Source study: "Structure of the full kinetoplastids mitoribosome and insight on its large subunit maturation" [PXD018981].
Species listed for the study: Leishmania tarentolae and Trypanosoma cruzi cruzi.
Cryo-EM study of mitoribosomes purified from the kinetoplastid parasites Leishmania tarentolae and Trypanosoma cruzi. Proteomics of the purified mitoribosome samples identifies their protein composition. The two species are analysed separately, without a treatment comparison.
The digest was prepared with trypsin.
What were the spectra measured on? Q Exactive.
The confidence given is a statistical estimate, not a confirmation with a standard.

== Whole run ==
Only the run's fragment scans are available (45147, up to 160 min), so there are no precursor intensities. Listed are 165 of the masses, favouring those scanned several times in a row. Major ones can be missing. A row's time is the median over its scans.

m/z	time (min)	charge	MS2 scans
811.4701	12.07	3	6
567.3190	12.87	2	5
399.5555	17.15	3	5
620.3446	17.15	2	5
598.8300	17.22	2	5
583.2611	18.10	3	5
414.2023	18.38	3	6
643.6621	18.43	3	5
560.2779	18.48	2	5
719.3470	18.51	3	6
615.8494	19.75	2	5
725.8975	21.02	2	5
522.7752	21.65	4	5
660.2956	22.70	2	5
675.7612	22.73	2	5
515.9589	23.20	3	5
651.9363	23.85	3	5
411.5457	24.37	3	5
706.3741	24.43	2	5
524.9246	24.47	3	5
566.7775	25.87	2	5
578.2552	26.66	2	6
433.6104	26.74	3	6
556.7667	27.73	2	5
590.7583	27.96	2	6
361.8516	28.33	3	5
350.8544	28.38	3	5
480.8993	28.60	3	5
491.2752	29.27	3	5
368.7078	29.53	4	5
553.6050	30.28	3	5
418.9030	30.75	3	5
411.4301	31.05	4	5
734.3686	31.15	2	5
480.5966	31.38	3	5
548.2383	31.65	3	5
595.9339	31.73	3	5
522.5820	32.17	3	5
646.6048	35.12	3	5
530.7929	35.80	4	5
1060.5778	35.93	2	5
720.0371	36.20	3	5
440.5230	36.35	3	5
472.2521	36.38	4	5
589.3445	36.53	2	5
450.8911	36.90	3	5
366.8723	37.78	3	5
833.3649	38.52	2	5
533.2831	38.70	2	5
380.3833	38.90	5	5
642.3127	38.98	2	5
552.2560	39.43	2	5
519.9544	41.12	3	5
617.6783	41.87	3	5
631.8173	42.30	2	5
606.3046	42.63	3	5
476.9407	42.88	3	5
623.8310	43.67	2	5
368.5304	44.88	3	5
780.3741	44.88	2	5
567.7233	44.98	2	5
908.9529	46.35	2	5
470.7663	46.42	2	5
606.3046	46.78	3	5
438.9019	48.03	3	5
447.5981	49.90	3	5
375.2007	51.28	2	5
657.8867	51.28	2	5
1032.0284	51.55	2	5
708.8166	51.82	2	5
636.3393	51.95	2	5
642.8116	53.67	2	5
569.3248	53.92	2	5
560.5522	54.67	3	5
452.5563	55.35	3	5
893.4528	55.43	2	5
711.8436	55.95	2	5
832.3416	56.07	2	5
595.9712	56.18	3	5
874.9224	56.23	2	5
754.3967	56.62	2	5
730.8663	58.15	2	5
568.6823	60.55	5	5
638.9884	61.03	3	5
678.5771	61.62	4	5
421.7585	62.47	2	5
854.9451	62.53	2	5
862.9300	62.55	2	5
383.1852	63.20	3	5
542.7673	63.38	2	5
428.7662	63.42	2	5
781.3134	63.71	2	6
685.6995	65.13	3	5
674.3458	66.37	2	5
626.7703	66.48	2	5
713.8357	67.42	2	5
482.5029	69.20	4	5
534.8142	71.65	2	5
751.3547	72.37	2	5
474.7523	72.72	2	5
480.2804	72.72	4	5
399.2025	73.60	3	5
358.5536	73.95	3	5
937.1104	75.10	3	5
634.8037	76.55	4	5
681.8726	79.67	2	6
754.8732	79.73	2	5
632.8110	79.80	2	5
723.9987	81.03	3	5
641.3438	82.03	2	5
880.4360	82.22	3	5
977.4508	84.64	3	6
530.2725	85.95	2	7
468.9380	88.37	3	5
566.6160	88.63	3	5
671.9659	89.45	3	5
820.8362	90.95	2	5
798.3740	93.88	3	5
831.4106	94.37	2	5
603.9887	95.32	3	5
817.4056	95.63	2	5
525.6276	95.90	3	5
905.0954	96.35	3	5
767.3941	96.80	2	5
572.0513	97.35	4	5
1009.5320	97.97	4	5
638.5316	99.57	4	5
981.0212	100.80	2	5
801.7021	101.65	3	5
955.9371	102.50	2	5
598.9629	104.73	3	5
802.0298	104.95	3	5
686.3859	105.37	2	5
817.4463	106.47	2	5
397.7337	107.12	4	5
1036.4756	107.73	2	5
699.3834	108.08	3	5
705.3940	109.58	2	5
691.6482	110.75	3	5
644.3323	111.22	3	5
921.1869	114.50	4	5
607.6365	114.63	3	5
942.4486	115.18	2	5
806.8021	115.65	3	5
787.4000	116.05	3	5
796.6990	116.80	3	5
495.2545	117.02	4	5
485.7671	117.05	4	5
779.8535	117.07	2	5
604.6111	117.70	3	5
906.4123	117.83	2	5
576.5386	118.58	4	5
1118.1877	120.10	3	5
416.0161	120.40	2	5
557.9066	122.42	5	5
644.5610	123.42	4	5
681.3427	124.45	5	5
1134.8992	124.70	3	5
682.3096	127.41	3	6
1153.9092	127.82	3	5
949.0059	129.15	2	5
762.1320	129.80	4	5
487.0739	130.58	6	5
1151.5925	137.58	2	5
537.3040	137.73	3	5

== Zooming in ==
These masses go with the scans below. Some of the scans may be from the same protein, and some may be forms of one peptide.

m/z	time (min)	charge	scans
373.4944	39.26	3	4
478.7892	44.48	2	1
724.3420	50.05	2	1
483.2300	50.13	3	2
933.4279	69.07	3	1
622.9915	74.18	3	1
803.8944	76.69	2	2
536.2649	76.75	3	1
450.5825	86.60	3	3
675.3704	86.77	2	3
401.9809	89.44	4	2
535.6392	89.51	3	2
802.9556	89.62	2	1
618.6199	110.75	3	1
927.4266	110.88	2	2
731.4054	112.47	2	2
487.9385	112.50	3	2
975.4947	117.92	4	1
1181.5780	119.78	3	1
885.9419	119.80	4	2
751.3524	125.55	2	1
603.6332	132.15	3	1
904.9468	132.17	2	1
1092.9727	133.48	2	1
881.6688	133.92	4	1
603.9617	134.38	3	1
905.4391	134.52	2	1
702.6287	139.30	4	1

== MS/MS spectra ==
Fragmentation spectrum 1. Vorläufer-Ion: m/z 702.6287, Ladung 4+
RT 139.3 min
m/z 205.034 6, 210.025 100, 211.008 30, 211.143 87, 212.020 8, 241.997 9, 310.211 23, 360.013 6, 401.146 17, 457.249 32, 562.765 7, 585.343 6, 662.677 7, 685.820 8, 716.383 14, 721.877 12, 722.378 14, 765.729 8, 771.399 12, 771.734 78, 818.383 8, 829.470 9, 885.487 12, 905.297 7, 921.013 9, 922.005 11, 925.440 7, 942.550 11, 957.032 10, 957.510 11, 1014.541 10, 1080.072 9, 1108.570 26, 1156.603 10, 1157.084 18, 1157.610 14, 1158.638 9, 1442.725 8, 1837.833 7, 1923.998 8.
Match: SVPLVPGMDAATLIHFTDLLMKPGQR (prob. 0.90)
Protein: rRNA adenine N(6)-methyltransferase (C4B63_54g65, A0A2V2V114, Trypanosoma cruzi)
What each peak is: y4 at 457.249, y6 at 716.383, y12++ M+1 at 722.378, y21+++ at 771.399, y15++ at 885.487, y12++ at 721.877, y8 at 942.550, y21++ at 1156.603, y7 at 829.470, y16++ at 921.013, y10 at 1158.638, y5 at 585.343

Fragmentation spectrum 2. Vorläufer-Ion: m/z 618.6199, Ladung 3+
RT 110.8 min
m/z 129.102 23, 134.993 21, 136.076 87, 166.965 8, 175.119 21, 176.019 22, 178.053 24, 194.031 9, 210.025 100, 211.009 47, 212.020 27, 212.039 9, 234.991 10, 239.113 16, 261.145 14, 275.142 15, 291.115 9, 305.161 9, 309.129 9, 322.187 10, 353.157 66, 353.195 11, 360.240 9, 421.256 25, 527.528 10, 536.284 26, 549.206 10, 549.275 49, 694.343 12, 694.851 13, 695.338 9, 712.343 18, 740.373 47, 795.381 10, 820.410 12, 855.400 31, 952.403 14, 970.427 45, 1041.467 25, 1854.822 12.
Match: HTNPVYTADDGFDVFR (prob. 0.99)
Protein: Large ribosomal subunit protein bL21m (C3747_35g67, A0A2V2V3Z4, Trypanosoma cruzi)
What each peak is: Imm-Y at 136.076, b3 at 353.157, b5 at 549.275, y6 at 740.373, y8 at 970.427, y7 at 855.400, y4 at 536.284, y9 at 1041.467, y3 at 421.256, y1 at 175.119, b6 at 712.343, b2 at 239.113, b5++ at 275.142, y2 at 322.187, b7-H2O at 795.381, y2-NH3 at 305.161

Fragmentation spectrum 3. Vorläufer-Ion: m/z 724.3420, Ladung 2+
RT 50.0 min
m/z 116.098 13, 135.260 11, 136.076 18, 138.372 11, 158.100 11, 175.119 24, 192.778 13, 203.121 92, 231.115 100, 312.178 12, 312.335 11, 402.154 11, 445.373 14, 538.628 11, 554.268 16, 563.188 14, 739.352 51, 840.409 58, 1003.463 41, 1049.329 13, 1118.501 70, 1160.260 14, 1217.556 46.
Match: MVVDYTGQNQHR (prob. 0.99)
Protein: Uncharacterized protein (C4B63_170g29, A0A2V2USN9, Trypanosoma cruzi)
What each peak is: b2 at 231.115, a2 at 203.121, y9 at 1118.501, y7 at 840.409, y6 at 739.352, y10 at 1217.556, y8 at 1003.463, y1 at 175.119, Imm-Y at 136.076, y2 at 312.178

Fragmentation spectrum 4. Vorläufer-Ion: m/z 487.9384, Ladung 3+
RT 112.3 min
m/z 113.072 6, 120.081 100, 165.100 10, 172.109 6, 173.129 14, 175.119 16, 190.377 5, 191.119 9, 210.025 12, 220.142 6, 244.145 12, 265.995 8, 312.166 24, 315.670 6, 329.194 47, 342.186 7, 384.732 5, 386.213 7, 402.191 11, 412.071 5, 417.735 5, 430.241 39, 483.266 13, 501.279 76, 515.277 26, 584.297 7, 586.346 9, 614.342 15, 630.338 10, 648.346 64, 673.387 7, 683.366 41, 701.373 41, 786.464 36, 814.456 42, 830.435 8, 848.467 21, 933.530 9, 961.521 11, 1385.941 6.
Match: MRNIVSLFATPGR (prob. 0.99)
Protein: Large ribosomal subunit protein bL21m (C3747_35g67, A0A2V2V3Z4, Trypanosoma cruzi)
What each peak is: Imm-F at 120.081, y5 at 501.279, y6 at 648.346, y3 at 329.194, b7 at 814.456, b6 at 701.373, b6-H2O at 683.366, y4 at 430.241, a7 at 786.464, b4 at 515.277, y3-NH3 at 312.166, y8 at 848.467, y1 at 175.119, b5 at 614.342, y5-H2O at 483.266, b3 at 402.191, b8 at 961.521, y6-H2O at 630.338, y3++ at 165.100, a5 at 586.346, a8 at 933.530, b6-H2O++ at 342.186, y6-H2O++ at 315.670

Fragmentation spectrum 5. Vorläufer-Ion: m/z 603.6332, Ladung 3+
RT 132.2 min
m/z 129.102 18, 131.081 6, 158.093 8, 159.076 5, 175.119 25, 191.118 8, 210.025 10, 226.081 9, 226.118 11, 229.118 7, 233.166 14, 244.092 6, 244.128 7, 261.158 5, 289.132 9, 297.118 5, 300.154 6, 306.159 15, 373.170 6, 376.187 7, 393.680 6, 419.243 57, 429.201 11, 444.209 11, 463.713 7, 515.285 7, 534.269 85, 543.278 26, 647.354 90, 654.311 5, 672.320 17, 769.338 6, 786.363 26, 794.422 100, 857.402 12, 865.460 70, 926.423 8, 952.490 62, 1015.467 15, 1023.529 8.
Match: DKEAVENASAFLDLMR (prob. 0.98)
Protein: Large ribosomal subunit protein bL21m (C3747_35g67, A0A2V2V3Z4, Trypanosoma cruzi)
What each peak is: y6 at 794.422, y5 at 647.354, y4 at 534.269, y7 at 865.460, y8 at 952.490, y3 at 419.243, b5 at 543.278, b7 at 786.363, y1 at 175.119, b6 at 672.320, b10 at 1015.467, y2 at 306.159, internal FL-CO at 233.166, b8 at 857.402, b4 at 444.209, b2-H2O at 226.118, b8++ at 429.201, internal EN-H2O at 226.081, y2-NH3 at 289.132, b9-H2O at 926.423, y9 at 1023.529, y1-NH3 at 158.093, internal FLD at 376.187, a5 at 515.285, b9-H2O++ at 463.713, b2 at 244.128, internal VE at 229.118, internal AS-CO at 131.081, internal EAV at 300.154, b7-NH3 at 769.338, internal EN at 244.092, b7++ at 393.680, b3 at 373.170, internal FL at 261.158, internal AS at 159.076, b6-H2O at 654.311

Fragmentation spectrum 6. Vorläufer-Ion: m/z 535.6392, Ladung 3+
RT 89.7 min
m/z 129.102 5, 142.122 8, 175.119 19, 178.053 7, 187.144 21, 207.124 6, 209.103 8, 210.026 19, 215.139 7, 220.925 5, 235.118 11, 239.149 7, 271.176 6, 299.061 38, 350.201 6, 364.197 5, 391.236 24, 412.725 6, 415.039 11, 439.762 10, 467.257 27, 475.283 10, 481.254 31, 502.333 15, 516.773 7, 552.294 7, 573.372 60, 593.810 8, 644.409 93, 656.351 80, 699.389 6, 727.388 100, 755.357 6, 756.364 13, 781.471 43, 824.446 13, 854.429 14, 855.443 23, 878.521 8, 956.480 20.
Match: VRWVDAPHAATILR (prob. 0.99)
Protein: Large ribosomal subunit protein bL21m (C3747_35g67, A0A2V2V3Z4, Trypanosoma cruzi)
What each peak is: b6 at 727.388, y6 at 644.409, b5 at 656.351, y5 at 573.372, y7 at 781.471, b8++ at 481.254, y7++ at 391.236, internal TI-CO at 187.144, y1 at 175.119, y4 at 502.333, b7 at 824.446, internal PH at 235.118, y8++ at 439.762, y9++ at 475.283, y8 at 878.521, b11-H2O++ at 593.810, internal HA at 209.103, b2-NH3 at 239.149, internal TI at 215.139, b10++ at 552.294, b9++ at 516.773, b7++ at 412.725, a6 at 699.389, internal PH-CO at 207.124, y2-NH3 at 271.176, b6++ at 364.197

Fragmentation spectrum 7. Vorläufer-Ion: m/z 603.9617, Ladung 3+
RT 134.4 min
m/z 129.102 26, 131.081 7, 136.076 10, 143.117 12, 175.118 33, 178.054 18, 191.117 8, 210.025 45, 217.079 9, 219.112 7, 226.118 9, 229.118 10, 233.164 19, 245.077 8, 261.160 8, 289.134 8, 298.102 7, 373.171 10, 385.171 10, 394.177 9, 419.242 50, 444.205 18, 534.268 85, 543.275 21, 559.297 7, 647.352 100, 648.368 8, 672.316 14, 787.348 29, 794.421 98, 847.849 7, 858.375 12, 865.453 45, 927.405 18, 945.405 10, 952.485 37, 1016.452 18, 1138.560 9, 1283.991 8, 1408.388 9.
Compared with scan 5, this peptide measures about 0.99 Da heavier. Shared peaks include scan 5's b6, y1, y3, y4, y5, y6, y7 and y8. Shifted by that mass, divided by the ion's charge: scan 5's b7 to 787.348, b7++ to 394.177, b8 to 858.375, b10 to 1016.452.
Match: DKEAVEN(+0.98)ASAFLDLMR (prob. 0.98)
Protein: Large ribosomal subunit protein bL21m (C3747_35g67, A0A2V2V3Z4, Trypanosoma cruzi)
What each peak is: y5 at 647.352, y6 at 794.421, y4 at 534.268, y3 at 419.242, y7 at 865.453, y8 at 952.485, y1 at 175.118, b7 at 787.348, b5 at 543.275, internal FL-CO at 233.164, b9-H2O at 927.405, b4 at 444.205, b10 at 1016.452, b6 at 672.316, b8 at 858.375, b9 at 945.405, b7-H2O++ at 385.171, internal VE at 229.118, b3 at 373.171, b2-H2O at 226.118, y10 at 1138.560, b7++ at 394.177, internal EN(+0.98)-CO at 217.079, internal AF-CO at 191.117, y2-NH3 at 289.134, internal FL at 261.160, internal EN(+0.98) at 245.077, internal AF at 219.112

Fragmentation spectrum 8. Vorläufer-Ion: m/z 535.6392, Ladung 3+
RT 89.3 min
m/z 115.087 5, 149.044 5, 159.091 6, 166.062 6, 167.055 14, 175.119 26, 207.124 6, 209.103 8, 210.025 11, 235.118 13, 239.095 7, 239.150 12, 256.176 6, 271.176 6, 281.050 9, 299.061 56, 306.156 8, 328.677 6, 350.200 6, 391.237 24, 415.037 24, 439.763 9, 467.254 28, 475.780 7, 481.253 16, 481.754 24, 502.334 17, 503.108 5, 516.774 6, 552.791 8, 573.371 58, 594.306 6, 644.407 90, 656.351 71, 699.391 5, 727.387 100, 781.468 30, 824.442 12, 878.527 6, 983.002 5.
Same precursor as scan 6 and at about the same time. Recurring here: that scan's y1, y4, y5, y6, y7, y7++, y8 and y8++.
Match: VRWVDAPHAATILR (prob. 0.99)
Protein: Large ribosomal subunit protein bL21m (C3747_35g67, A0A2V2V3Z4, Trypanosoma cruzi)
What each peak is: b6 at 727.387, y6 at 644.407, b5 at 656.351, y5 at 573.371, y7 at 781.468, y1 at 175.119, y7++ at 391.237, y4 at 502.334, b8++ at 481.253, internal PH at 235.118, b2-NH3 at 239.150, b7 at 824.442, y8++ at 439.763, internal APH at 306.156, internal HA at 209.103, y2-NH3 at 271.176, b11-NH3++ at 594.306, internal PH-CO at 207.124, b2 at 256.176, b9++ at 516.774, b5++ at 328.677, y8 at 878.527, Imm-W at 159.091, a6 at 699.391

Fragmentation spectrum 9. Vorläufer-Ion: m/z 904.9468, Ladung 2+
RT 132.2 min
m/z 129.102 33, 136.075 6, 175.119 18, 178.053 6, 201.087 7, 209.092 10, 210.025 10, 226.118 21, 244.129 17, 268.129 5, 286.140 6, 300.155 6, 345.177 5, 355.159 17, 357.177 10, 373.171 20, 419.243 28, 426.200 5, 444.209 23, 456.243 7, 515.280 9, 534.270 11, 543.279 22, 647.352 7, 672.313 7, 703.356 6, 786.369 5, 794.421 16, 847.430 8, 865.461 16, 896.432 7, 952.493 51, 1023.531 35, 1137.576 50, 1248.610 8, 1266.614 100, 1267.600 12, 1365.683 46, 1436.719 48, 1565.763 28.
The same neutral mass as scan 5, at another charge and at about the same time. The peaks in common include that scan's y1, y3, y4, y5, y6, y7, y8 and y9.
Match: DKEAVENASAFLDLMR (prob. 0.99)
Protein: Large ribosomal subunit protein bL21m (C3747_35g67, A0A2V2V3Z4, Trypanosoma cruzi)
What each peak is: y11 at 1266.614, y8 at 952.493, y10 at 1137.576, y13 at 1436.719, y12 at 1365.683, y9 at 1023.531, y14 at 1565.763, y3 at 419.243, b4 at 444.209, b5 at 543.279, b2-H2O at 226.118, b3 at 373.171, y1 at 175.119, b2 at 244.129, b3-H2O at 355.159, y6 at 794.421, y7 at 865.461, y4 at 534.270, a5 at 515.280, y15++ at 847.430, y11-H2O at 1248.610, y5 at 647.352, b6 at 672.313, precursor-NH3++ at 896.432, internal EA at 201.087, internal EAV at 300.155, b7 at 786.369, a3 at 345.177, b4-H2O at 426.200

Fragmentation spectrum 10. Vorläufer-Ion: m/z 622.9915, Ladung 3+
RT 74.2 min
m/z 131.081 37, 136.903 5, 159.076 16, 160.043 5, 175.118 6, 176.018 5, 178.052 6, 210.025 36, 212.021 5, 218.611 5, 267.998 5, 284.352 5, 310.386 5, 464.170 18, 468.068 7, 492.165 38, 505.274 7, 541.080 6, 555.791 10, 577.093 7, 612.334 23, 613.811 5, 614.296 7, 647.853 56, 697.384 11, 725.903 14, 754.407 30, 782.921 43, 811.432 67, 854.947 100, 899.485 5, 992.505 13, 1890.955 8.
Match: SASGGGGVALTPLRC(+57.02)PGGPR (prob. 0.99)
Protein: rRNA adenine N(6)-methyltransferase (C4B63_54g65, A0A2V2V114, Trypanosoma cruzi)
What each peak is: y18++ at 854.947, y17++ at 811.432, y12++ at 647.853, y16++ at 782.921, a2 at 131.081, y15++ at 754.407, y11++ at 612.334, b2 at 159.076, y14++ at 725.903, y9-NH3 at 992.505, y13++ at 697.384, y10++ at 555.791, y9++ at 505.274, y1 at 175.118

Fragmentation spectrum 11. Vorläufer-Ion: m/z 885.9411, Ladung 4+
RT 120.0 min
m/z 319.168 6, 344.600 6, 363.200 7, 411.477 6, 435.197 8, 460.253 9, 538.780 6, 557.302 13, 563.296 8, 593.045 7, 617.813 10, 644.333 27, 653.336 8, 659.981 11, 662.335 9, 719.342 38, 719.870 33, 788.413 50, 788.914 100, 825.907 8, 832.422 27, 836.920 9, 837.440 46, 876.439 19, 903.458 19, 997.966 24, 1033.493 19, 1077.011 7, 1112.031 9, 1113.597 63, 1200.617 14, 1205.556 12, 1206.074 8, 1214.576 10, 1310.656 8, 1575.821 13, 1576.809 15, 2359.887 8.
Match: RYDEPLTLLHEAPDTQDASSTSPLAIGSQQGSR (prob. 0.90)
Protein: Uncharacterized protein (C4B63_170g29, A0A2V2USN9, Trypanosoma cruzi)
What each peak is: y11 at 1113.597, y7 at 719.342, b12++ at 719.870, y8 at 832.422, b17++ at 997.966, b18++ at 1033.493, b15++ at 876.439, y9 at 903.458, y12 at 1200.617, y11++ at 557.302, b22-H2O++ at 1205.556, b22++ at 1214.576, b14++ at 825.907, b3 at 435.197, b19++ at 1077.011, y3 at 319.168

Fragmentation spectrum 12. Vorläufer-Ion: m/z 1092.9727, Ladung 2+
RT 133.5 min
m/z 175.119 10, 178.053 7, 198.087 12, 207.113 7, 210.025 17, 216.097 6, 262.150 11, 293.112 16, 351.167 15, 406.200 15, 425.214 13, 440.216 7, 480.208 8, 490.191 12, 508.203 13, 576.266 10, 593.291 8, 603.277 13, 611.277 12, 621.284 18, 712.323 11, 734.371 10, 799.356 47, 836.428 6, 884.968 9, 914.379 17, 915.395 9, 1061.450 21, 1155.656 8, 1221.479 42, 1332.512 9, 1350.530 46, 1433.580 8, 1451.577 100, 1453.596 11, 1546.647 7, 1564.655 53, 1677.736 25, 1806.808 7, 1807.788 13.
Match: GSAYELLTEC(+57.02)FDSTGEYSR (prob. 0.99)
Protein: Uncharacterized protein (C4B63_170g29, A0A2V2USN9, Trypanosoma cruzi)
What each peak is: y12 at 1451.577, y13 at 1564.655, y7 at 799.356, y11 at 1350.530, y10 at 1221.479, y14 at 1677.736, y9 at 1061.450, b6 at 621.284, y8 at 914.379, internal YE at 293.112, b6-H2O at 603.277, y3 at 425.214, b5 at 508.203, b5-H2O at 490.191, b3-H2O at 198.087, y5 at 611.277, y2 at 262.150, y6 at 712.323, b7 at 734.371, y1 at 175.119, y11-H2O at 1332.512, a5 at 480.208, a6 at 593.291, y13-H2O at 1546.647, b3 at 216.097

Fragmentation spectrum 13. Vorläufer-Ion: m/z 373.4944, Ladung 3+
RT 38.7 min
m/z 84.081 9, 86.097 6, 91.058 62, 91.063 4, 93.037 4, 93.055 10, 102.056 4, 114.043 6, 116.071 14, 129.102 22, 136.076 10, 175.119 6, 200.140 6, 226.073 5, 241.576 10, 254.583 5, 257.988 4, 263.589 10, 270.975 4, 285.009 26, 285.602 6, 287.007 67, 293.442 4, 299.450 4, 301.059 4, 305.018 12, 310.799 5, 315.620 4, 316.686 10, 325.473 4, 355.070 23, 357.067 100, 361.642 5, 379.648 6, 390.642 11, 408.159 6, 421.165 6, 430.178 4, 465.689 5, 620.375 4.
Match: unknown

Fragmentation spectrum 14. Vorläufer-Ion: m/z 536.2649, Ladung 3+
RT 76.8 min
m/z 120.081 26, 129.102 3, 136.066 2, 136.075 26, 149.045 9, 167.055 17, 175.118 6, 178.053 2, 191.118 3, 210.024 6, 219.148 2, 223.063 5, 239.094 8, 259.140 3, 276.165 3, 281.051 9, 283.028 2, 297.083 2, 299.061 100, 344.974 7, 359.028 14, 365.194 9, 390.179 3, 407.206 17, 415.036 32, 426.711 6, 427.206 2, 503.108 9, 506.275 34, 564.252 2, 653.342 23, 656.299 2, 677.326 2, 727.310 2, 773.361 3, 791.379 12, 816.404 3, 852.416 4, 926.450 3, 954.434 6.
Match: VQHPAGSNYFVMTR (prob. 0.99)
Protein: Uncharacterized protein (C4B63_170g29, A0A2V2USN9, Trypanosoma cruzi)
What each peak is: y4 at 506.275, Imm-F at 120.081, Imm-Y at 136.075, y5 at 653.342, y3 at 407.206, b8 at 791.379, b3 at 365.194, y1 at 175.118, b9 at 954.434, y2-NH3 at 259.140, y2 at 276.165, y6 at 816.404, y3-NH3 at 390.179, a9 at 926.450, b8-H2O at 773.361, b7 at 677.326

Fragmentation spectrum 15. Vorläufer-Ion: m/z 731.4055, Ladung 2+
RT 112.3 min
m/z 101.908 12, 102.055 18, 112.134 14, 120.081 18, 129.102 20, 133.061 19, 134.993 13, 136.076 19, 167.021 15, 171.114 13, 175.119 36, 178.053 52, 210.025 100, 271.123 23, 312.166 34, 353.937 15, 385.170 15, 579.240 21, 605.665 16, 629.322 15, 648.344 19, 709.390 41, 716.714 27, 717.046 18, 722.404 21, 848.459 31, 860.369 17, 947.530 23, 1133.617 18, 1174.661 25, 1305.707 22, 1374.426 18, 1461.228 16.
Same neutral mass as scan 4, at another charge and at about the same time. The peaks in common include scan 4's y1, y6 and y8.
Match: MRNIVSLFATPGR (prob. 0.99)
Protein: Large ribosomal subunit protein bL21m (C3747_35g67, A0A2V2V3Z4, Trypanosoma cruzi)
What each peak is: y1 at 175.119, y3-NH3 at 312.166, y8 at 848.459, y11 at 1174.661, b2-NH3 at 271.123, y9 at 947.530, precursor-H2O++ at 722.404, y6 at 648.344, Imm-F at 120.081, b10 at 1133.617, b3-NH3 at 385.170

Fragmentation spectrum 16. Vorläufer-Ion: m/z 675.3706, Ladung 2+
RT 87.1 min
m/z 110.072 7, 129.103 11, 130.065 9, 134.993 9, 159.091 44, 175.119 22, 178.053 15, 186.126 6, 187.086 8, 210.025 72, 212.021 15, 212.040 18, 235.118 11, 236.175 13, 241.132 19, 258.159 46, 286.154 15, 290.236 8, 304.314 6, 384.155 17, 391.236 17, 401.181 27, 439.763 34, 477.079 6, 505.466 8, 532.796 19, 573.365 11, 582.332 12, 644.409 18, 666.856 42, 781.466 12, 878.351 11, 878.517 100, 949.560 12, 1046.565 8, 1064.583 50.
Against scan 6, the neutral mass is about 255.17 Da lighter. Shared peaks include scan 6's y1, y5, y6, y7, y7++, y8 and y8++. Shifted by that mass: that scan's b5 to 401.181 (b3 here).
Match: WVDAPHAATILR (prob. 0.99)
Protein: Large ribosomal subunit protein bL21m (C3747_35g67, A0A2V2V3Z4, Trypanosoma cruzi)
What each peak is: y8 at 878.517, y10 at 1064.583, a2 at 258.159, Imm-W at 159.091, precursor-NH3++ at 666.856, y8++ at 439.763, b3 at 401.181, y1 at 175.119, y10++ at 532.796, y6 at 644.409, y7++ at 391.236, b2 at 286.154, y7 at 781.466, y9 at 949.560, y11++ at 582.332, internal PH at 235.118, y5 at 573.365, y10-H2O at 1046.565, Imm-H at 110.072

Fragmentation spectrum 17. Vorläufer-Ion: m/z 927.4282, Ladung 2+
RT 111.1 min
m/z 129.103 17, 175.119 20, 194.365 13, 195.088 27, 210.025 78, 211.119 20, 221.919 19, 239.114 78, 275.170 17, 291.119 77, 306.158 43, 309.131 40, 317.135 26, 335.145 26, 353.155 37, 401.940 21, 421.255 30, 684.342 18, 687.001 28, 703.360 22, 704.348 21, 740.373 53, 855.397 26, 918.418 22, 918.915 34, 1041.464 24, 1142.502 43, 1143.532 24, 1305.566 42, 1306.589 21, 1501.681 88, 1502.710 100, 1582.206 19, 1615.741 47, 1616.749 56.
The same neutral mass as scan 2, at another charge and at about the same time. Recurring here: scan 2's b2, b3, y1, y3, y6, y7 and y9.
Match: HTNPVYTADDGFDVFR (prob. 0.99)
Protein: Large ribosomal subunit protein bL21m (C3747_35g67, A0A2V2V3Z4, Trypanosoma cruzi)
What each peak is: y13 at 1501.681, b2 at 239.114, y14 M+1 at 1616.749, y6 at 740.373, y14 at 1615.741, y10 at 1142.502, y11 at 1305.566, b3 at 353.155, precursor-NH3++ at 918.915, y3 at 421.255, b3-H2O at 335.145, y7 at 855.397, y9 at 1041.464, precursor-H2O++ at 918.418, a2 at 211.119, y1 at 175.119

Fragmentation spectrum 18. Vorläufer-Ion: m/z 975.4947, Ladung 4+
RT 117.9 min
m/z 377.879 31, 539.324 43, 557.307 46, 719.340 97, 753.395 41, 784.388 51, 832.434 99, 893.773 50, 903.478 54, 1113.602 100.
Match: SLRRYDEPLTLLHEAPDTQDASSTSPLAIGSQQGSR selected as M+2 (prob. 0.60)
Protein: Uncharacterized protein (C4B63_170g29, A0A2V2USN9, Trypanosoma cruzi), if the peptide is right
What each peak is: y11 at 1113.602, y8 at 832.434, y7 at 719.340, y9 at 903.478, b20+++ at 784.388, y11++ at 557.307

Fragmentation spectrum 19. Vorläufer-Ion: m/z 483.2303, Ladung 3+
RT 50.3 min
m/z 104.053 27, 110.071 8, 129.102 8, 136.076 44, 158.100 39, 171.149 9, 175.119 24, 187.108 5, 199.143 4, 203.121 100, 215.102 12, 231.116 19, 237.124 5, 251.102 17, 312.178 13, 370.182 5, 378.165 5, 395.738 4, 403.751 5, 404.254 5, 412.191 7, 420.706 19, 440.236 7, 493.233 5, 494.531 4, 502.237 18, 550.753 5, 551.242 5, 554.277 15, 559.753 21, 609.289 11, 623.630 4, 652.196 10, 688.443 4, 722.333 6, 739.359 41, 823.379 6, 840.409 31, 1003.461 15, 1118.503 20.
Same neutral mass as scan 3, in a different charge state and at about the same time. Recurring here: scan 3's b2, y1, y2, y6, y7, y8 and y9.
Match: MVVDYTGQNQHR (prob. 0.99)
Protein: Uncharacterized protein (C4B63_170g29, A0A2V2USN9, Trypanosoma cruzi)
What each peak is: a2 at 203.121, Imm-Y at 136.076, y6 at 739.359, y7 at 840.409, Imm-M at 104.053, y1 at 175.119, y9++ at 559.753, y9 at 1118.503, b2 at 231.116, y7++ at 420.706, y8++ at 502.237, y4 at 554.277, y8 at 1003.461, y2 at 312.178, internal VD at 215.102, y10++ at 609.289, internal VV-CO at 171.149, Imm-H at 110.071, y3 at 440.236, y7-NH3++ at 412.191, y7-NH3 at 823.379, y6-NH3 at 722.333, y6++ at 370.182, y8-H2O++ at 493.233, y9-H2O++ at 550.753, y9-NH3++ at 551.242, internal VDY at 378.165, internal VD-CO at 187.108, internal VV at 199.143

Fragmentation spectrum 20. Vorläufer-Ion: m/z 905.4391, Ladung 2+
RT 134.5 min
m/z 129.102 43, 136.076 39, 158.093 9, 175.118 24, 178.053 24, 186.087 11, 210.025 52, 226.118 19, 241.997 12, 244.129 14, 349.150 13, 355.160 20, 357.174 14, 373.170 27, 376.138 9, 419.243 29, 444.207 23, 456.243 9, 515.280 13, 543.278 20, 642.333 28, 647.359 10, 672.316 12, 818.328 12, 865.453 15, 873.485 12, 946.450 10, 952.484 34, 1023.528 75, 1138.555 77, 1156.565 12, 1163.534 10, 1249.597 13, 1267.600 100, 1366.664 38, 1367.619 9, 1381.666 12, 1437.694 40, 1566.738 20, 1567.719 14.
Same neutral mass as scan 7, in a different charge state and at about the same time. The peaks in common include scan 7's b5, b6, y1, y3, y5, y7, y8 and y10.
Match: DKEAVEN(+0.98)ASAFLDLMR (prob. 0.99)
Protein: Large ribosomal subunit protein bL21m (C3747_35g67, A0A2V2V3Z4, Trypanosoma cruzi)
What each peak is: y11 at 1267.600, y10 at 1138.555, y9 at 1023.528, y13 at 1437.694, y12 at 1366.664, y8 at 952.484, y3 at 419.243, b3 at 373.170, y1 at 175.118, b4 at 444.207, b5 at 543.278, b3-H2O at 355.160, y14 at 1566.738, b2-H2O at 226.118, y7 at 865.453, b2 at 244.129, a5 at 515.280, y11-H2O at 1249.597, b6 at 672.316, b11 at 1163.534, y5 at 647.359, y1-NH3 at 158.093

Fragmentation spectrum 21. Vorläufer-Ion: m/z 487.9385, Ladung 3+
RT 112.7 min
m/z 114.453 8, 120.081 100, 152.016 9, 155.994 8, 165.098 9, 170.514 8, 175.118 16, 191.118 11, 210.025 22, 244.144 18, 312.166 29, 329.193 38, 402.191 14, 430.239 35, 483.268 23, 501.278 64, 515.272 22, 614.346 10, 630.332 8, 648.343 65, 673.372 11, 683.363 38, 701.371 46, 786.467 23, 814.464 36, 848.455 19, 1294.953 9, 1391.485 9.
The same precursor as scan 4 and at about the same time. Shared peaks include scan 4's b7, y1, y3, y3++, y4, y5, y6 and y8.
Match: MRNIVSLFATPGR (prob. 0.99)
Protein: Large ribosomal subunit protein bL21m (C3747_35g67, A0A2V2V3Z4, Trypanosoma cruzi)
What each peak is: Imm-F at 120.081, y6 at 648.343, y5 at 501.278, b6 at 701.371, y3 at 329.193, b6-H2O at 683.363, b7 at 814.464, y4 at 430.239, y3-NH3 at 312.166, y5-H2O at 483.268, a7 at 786.467, b4 at 515.272, y8 at 848.455, y1 at 175.118, b3 at 402.191, b5 at 614.346, y3++ at 165.098, y6-H2O at 630.332

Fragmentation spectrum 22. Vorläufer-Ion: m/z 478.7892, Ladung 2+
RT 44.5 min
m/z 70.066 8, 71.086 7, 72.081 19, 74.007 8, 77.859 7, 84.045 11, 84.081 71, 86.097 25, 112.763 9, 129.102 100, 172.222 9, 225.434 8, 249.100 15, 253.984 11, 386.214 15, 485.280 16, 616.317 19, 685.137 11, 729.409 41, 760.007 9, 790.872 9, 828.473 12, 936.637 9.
Match: KVLMVGGPR (prob. 0.99)
Protein: Large ribosomal subunit protein bL21m (C3747_35g67, A0A2V2V3Z4, Trypanosoma cruzi)
What each peak is: Imm-K-NH3 at 84.081, y7 at 729.409, Imm-L/I at 86.097, Imm-V at 72.081, y6 at 616.317, y5 at 485.280, y4 at 386.214, y8 at 828.473, Imm-P at 70.066

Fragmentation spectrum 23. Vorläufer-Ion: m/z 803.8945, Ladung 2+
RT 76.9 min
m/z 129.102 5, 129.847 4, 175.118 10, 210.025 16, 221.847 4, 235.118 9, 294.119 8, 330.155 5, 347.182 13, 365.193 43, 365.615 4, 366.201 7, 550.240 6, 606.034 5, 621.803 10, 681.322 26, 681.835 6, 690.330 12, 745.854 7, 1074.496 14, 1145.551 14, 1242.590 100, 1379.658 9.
Match: VQHPAGSNYFVMTR (prob. 0.90)
Protein: Uncharacterized protein (C4B63_170g29, A0A2V2USN9, Trypanosoma cruzi)
What each peak is: y11 at 1242.590, b3 at 365.193, y12-H2O++ at 681.322, y10 at 1145.551, y9 at 1074.496, b3-H2O at 347.182, y12++ at 690.330, y1 at 175.118, y11++ at 621.803, y12 at 1379.658, internal HP at 235.118, y13-NH3++ at 745.854

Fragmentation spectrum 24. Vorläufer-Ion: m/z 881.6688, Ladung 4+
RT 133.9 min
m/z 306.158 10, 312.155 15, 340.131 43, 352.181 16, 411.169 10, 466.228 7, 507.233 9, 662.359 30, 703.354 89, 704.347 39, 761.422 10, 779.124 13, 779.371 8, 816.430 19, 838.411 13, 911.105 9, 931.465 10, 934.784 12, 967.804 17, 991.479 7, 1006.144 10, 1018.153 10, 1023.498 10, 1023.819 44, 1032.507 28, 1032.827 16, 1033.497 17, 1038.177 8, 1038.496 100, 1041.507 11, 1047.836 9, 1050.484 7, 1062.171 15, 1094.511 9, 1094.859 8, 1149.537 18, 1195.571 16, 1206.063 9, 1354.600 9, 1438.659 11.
Match: no reliable match

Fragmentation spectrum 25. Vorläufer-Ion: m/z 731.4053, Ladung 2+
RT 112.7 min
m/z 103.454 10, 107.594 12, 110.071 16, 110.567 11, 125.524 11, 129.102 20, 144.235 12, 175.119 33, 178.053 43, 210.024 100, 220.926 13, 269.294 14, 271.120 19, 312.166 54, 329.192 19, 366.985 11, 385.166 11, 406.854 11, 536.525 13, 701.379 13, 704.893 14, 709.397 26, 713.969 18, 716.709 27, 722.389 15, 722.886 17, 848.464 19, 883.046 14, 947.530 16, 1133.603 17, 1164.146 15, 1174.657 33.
The same precursor as scan 15 and at about the same time. Recurring here: that scan's b10, y1, y8, y9 and y11.
Match: MRNIVSLFATPGR (prob. 0.99)
Protein: Large ribosomal subunit protein bL21m (C3747_35g67, A0A2V2V3Z4, Trypanosoma cruzi)
What each peak is: y3-NH3 at 312.166, y1 at 175.119, y11 at 1174.657, y3 at 329.192, b2-NH3 at 271.120, y8 at 848.464, b10 at 1133.603, precursor-NH3++ at 722.886, y9 at 947.530, precursor-H2O++ at 722.389, b6 at 701.379, b3-NH3 at 385.166

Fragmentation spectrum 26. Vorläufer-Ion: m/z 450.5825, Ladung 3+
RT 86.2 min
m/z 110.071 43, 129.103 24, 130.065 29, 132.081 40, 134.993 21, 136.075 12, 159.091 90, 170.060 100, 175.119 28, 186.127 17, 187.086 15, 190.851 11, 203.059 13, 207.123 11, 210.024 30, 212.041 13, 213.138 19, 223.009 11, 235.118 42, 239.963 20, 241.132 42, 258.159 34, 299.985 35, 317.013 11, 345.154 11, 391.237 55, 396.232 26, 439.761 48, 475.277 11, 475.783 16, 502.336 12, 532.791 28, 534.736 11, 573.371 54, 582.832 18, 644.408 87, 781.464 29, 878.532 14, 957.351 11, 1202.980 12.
Same neutral mass as scan 16, at another charge. Shared peaks include scan 16's y1, y5, y6, y7, y7++, y8, y8++ and y10++.
Match: WVDAPHAATILR (prob. 0.99)
Protein: Large ribosomal subunit protein bL21m (C3747_35g67, A0A2V2V3Z4, Trypanosoma cruzi)
What each peak is: Imm-W at 159.091, y6 at 644.408, y7++ at 391.237, y5 at 573.371, y8++ at 439.761, Imm-H at 110.071, internal PH at 235.118, a2 at 258.159, y7 at 781.464, y1 at 175.119, y10++ at 532.791, y8 at 878.532, y4 at 502.336, internal PH-CO at 207.123, y9++ at 475.277

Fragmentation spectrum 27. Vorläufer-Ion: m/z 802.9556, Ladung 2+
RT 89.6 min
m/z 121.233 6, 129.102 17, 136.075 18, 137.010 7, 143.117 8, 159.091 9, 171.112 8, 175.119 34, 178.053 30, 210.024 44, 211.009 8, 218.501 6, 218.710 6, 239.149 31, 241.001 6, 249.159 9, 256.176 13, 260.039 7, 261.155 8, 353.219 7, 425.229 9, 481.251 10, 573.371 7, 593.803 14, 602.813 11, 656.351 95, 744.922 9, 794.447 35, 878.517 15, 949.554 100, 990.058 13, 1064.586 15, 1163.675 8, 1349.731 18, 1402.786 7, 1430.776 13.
The same neutral mass as scan 6, at another charge and at about the same time. Recurring here: scan 6's b5, b8++, y1, y5 and y8.
Match: VRWVDAPHAATILR (prob. 0.99)
Protein: Large ribosomal subunit protein bL21m (C3747_35g67, A0A2V2V3Z4, Trypanosoma cruzi)
What each peak is: y9 at 949.554, b5 at 656.351, precursor-NH3++ at 794.447, y1 at 175.119, b2-NH3 at 239.149, y12 at 1349.731, y8 at 878.517, y10 at 1064.586, b11-H2O++ at 593.803, b13 at 1430.776, b2 at 256.176, b11++ at 602.813, b8++ at 481.251, b3-NH3 at 425.229, Imm-W at 159.091, a13 at 1402.786, y5 at 573.371

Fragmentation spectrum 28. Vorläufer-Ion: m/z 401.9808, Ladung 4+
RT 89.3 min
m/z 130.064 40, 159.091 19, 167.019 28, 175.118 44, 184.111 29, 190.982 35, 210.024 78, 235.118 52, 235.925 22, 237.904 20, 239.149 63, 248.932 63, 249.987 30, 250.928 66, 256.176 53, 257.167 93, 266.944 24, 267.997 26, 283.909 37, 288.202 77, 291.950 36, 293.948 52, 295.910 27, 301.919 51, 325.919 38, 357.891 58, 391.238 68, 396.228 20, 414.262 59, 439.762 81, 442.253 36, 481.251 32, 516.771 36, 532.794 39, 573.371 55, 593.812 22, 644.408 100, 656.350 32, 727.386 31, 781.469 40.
Same neutral mass as scan 6, in a different charge state and at about the same time. Recurring here: that scan's b8++, b9++, y1, y5, y6, y7, y7++ and y8++.
Match: VRWVDAPHAATILR (prob. 0.99)
Protein: Large ribosomal subunit protein bL21m (C3747_35g67, A0A2V2V3Z4, Trypanosoma cruzi)
What each peak is: y6 at 644.408, y8++ at 439.762, y2 at 288.202, y7++ at 391.238, b2-NH3 at 239.149, a3 at 414.262, y5 at 573.371, b2 at 256.176, internal PH at 235.118, y1 at 175.118, y7 at 781.469, y10++ at 532.794, b9++ at 516.771, b3 at 442.253, b5 at 656.350, b8++ at 481.251, b6 at 727.386, b11-H2O++ at 593.812, Imm-W at 159.091

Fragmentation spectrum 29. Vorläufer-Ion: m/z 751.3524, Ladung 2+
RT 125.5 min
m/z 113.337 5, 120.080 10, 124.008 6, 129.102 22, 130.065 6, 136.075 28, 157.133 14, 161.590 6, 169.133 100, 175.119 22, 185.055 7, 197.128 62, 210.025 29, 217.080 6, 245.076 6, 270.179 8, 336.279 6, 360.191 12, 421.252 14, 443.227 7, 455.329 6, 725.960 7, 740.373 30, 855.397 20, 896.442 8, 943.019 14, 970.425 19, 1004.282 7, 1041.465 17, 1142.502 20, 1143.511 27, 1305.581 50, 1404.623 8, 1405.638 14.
Relative to scan 2, this peptide measures about 352.15 Da lighter. Recurring here: that scan's y1, y3, y6, y7, y8 and y9. Shifted by that mass: that scan's b5 to 197.128 (b2 here), b6 to 360.191 (b3 here).
Match: PVYTADDGFDVFR (prob. 0.99)
Protein: Large ribosomal subunit protein bL21m (C3747_35g67, A0A2V2V3Z4, Trypanosoma cruzi)
What each peak is: a2 at 169.133, b2 at 197.128, y11 at 1305.581, y6 at 740.373, Imm-Y at 136.075, y10 M+1 at 1143.511, y1 at 175.119, y10 at 1142.502, y7 at 855.397, y8 at 970.425, y9 at 1041.465, y3 at 421.252, b3 at 360.191, Imm-F at 120.080, y12 at 1404.623, b4-H2O at 443.227

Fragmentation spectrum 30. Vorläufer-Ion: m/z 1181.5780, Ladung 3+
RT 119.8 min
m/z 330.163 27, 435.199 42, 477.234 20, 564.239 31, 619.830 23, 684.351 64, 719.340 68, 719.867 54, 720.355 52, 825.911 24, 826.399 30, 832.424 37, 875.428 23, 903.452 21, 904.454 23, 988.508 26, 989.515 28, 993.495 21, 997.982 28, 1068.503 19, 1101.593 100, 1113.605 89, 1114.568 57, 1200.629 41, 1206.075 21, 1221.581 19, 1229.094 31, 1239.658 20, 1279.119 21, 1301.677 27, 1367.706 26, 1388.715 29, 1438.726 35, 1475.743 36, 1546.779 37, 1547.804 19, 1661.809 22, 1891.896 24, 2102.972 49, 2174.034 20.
Match: RYDEPLTLLHEAPDTQDASSTSPLAIGSQQGSR selected as M+2 (prob. 0.98)
Protein: Uncharacterized protein (C4B63_170g29, A0A2V2USN9, Trypanosoma cruzi)
What each peak is: b9 at 1101.593, y11 at 1113.605, y7 at 719.340, b11++ at 684.351, b12++ at 719.867, y21 at 2102.972, b3 at 435.199, y12 at 1200.629, y16 at 1546.779, y8 at 832.424, y15 at 1475.743, b12 at 1438.726, b4 at 564.239, y14 at 1388.715, b8 M+1 at 989.515, b17++ at 997.982, y13 at 1301.677, b11 at 1367.706, b8 at 988.508, b14++ at 825.911, b10++ at 619.830, b7 at 875.428, y9 M+1 at 904.454, y17 at 1661.809, y9 at 903.452, y22 at 2174.034, b19-NH3++ at 1068.503

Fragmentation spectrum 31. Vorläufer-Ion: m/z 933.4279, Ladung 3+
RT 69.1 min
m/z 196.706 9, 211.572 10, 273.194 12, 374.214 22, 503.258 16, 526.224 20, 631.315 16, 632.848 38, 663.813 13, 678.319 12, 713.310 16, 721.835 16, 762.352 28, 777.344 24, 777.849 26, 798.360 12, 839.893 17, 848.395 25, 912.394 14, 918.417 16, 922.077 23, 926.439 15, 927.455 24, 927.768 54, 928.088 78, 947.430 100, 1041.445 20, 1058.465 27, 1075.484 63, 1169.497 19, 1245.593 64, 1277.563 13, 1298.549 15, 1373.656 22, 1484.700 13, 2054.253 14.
Match: (-17.03)-QREEKEEEQQQQGLQGQMQEQAR (prob. 0.99)
Protein: a variant or close relative of Uncharacterized protein (C4B63_170g29, A0A2V2USN9, Trypanosoma cruzi)
What each peak is: y8 at 947.430, y11 at 1245.593, y9 at 1075.484, y6 at 762.352, y9-NH3 at 1058.465, b12++ M+1 at 777.849, b12++ at 777.344, y12 at 1373.656, y3 at 374.214, b8 at 1041.445, b4 at 526.224, b9 at 1169.497, b11++ at 713.310, y5 at 631.315, y4 at 503.258, b7 at 912.394, y13-NH3 at 1484.700, y12-H2O++ at 678.319

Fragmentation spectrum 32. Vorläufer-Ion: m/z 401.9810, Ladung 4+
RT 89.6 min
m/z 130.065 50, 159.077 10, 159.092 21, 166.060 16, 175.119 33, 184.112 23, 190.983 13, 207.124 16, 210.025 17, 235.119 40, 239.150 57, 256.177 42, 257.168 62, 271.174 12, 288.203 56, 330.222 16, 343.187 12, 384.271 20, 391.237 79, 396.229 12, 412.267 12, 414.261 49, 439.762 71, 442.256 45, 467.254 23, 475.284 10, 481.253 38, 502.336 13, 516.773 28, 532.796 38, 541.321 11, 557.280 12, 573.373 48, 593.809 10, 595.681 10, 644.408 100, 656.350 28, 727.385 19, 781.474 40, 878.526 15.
The same precursor as scan 28 and at about the same time. Shared peaks include that scan's y1, y2, y5, y6, y7, y7++, y8++ and y10++.
Match: VRWVDAPHAATILR (prob. 0.99)
Protein: Large ribosomal subunit protein bL21m (C3747_35g67, A0A2V2V3Z4, Trypanosoma cruzi)
What each peak is: y6 at 644.408, y7++ at 391.237, y8++ at 439.762, b2-NH3 at 239.150, y2 at 288.203, a3 at 414.261, y5 at 573.373, b3 at 442.256, b2 at 256.177, internal PH at 235.119, y7 at 781.474, y10++ at 532.796, b8++ at 481.253, y1 at 175.119, b5 at 656.350, b9++ at 516.773, Imm-W at 159.092, b6 at 727.385, internal PH-CO at 207.124, y8 at 878.526, y4 at 502.336, y2-NH3 at 271.174, internal RW at 343.187, internal RWVD at 557.280, b4 at 541.321, b11-H2O++ at 593.809, y9++ at 475.284

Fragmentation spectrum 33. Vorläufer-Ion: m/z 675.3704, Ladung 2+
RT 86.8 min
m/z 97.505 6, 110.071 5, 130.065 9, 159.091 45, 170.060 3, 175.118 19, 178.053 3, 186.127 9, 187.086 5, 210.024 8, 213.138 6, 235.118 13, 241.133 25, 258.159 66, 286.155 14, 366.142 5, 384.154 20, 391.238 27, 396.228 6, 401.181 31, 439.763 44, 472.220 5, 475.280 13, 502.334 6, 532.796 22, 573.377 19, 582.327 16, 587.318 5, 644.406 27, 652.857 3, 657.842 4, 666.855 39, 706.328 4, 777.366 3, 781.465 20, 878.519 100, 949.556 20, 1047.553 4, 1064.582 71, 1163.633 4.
The same precursor as scan 16 and at about the same time. The peaks in common include scan 16's y7, y7++, y8, y8++, y9, y10, y10++ and y11++.
Match: WVDAPHAATILR (prob. 0.99)
Protein: Large ribosomal subunit protein bL21m (C3747_35g67, A0A2V2V3Z4, Trypanosoma cruzi)
What each peak is: y8 at 878.519, y10 at 1064.582, a2 at 258.159, Imm-W at 159.091, y8++ at 439.763, precursor-NH3++ at 666.855, b3 at 401.181, y7++ at 391.238, y6 at 644.406, y10++ at 532.796, y7 at 781.465, y9 at 949.556, y5 at 573.377, y1 at 175.118, y11++ at 582.327, b2 at 286.155, y9++ at 475.280, internal PH at 235.118, y4 at 502.334, b4 at 472.220, Imm-H at 110.071, y10-NH3 at 1047.553, b6 at 706.328, b7 at 777.366

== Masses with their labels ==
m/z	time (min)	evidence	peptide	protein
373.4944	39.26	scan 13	not assigned	-
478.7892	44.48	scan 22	KVLMVGGPR	Large ribosomal subunit protein bL21m (A0A2V2V3Z4)
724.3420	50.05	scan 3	MVVDYTGQNQHR	Uncharacterized protein (A0A2V2USN9)
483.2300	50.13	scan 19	MVVDYTGQNQHR	Uncharacterized protein (A0A2V2USN9)
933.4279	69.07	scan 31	(-17.03)-QREEKEEEQQQQGLQGQMQEQAR	a variant or close relative of Uncharacterized protein (A0A2V2USN9)
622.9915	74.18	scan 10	SASGGGGVALTPLRC(+57.02)PGGPR	rRNA adenine N(6)-methyltransferase (A0A2V2V114)
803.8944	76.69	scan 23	VQHPAGSNYFVMTR	Uncharacterized protein (A0A2V2USN9)
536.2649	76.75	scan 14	VQHPAGSNYFVMTR	Uncharacterized protein (A0A2V2USN9)
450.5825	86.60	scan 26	WVDAPHAATILR	Large ribosomal subunit protein bL21m (A0A2V2V3Z4)
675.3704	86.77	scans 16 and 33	WVDAPHAATILR	Large ribosomal subunit protein bL21m (A0A2V2V3Z4)
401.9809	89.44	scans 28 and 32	VRWVDAPHAATILR	Large ribosomal subunit protein bL21m (A0A2V2V3Z4)
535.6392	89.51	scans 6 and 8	VRWVDAPHAATILR	Large ribosomal subunit protein bL21m (A0A2V2V3Z4)
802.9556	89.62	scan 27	VRWVDAPHAATILR	Large ribosomal subunit protein bL21m (A0A2V2V3Z4)
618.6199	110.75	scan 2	HTNPVYTADDGFDVFR	Large ribosomal subunit protein bL21m (A0A2V2V3Z4)
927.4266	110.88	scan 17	HTNPVYTADDGFDVFR	Large ribosomal subunit protein bL21m (A0A2V2V3Z4)
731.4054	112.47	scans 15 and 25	MRNIVSLFATPGR	Large ribosomal subunit protein bL21m (A0A2V2V3Z4)
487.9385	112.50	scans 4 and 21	MRNIVSLFATPGR	Large ribosomal subunit protein bL21m (A0A2V2V3Z4)
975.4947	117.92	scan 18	SLRRYDEPLTLLHEAPDTQDASSTSPLAIGSQQGSR selected as M+2 (uncertain)	Uncharacterized protein (A0A2V2USN9), if the peptide is right
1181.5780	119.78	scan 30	RYDEPLTLLHEAPDTQDASSTSPLAIGSQQGSR selected as M+2	Uncharacterized protein (A0A2V2USN9)
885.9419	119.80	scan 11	RYDEPLTLLHEAPDTQDASSTSPLAIGSQQGSR	Uncharacterized protein (A0A2V2USN9)
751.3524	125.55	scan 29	PVYTADDGFDVFR	Large ribosomal subunit protein bL21m (A0A2V2V3Z4)
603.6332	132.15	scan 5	DKEAVENASAFLDLMR	Large ribosomal subunit protein bL21m (A0A2V2V3Z4)
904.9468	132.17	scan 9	DKEAVENASAFLDLMR	Large ribosomal subunit protein bL21m (A0A2V2V3Z4)
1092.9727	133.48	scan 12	GSAYELLTEC(+57.02)FDSTGEYSR	Uncharacterized protein (A0A2V2USN9)
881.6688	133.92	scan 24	not assigned	-
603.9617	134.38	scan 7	DKEAVEN(+0.98)ASAFLDLMR	Large ribosomal subunit protein bL21m (A0A2V2V3Z4)
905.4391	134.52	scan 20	DKEAVEN(+0.98)ASAFLDLMR	Large ribosomal subunit protein bL21m (A0A2V2V3Z4)
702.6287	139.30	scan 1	SVPLVPGMDAATLIHFTDLLMKPGQR	rRNA adenine N(6)-methyltransferase (A0A2V2V114)

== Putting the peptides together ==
- Scans 1 and 10: 2 peptides of rRNA adenine N(6)-methyltransferase (C4B63_54g65, A0A2V2V114, Trypanosoma cruzi). These scans cover residues 46-65 and 378-403 of its 491 residues.
- Scans 2, 4, 5, 6, 7, 8, 9, 15, 16, 17, 20, 21, 22, 25, 26, 27, 28, 29, 32 and 33: 7 peptides of Large ribosomal subunit protein bL21m (C3747_35g67, A0A2V2V3Z4, Trypanosoma cruzi). These scans cover residues 59-67, 91-103, 106-119, 149-164 and 167-182 of its 182 residues.
- Scans 3, 11, 12, 14, 19, 23, 30 and 31: 5 peptides of Uncharacterized protein (C4B63_170g29, A0A2V2USN9, Trypanosoma cruzi) or of its close relatives. Scan 18 may belong here too.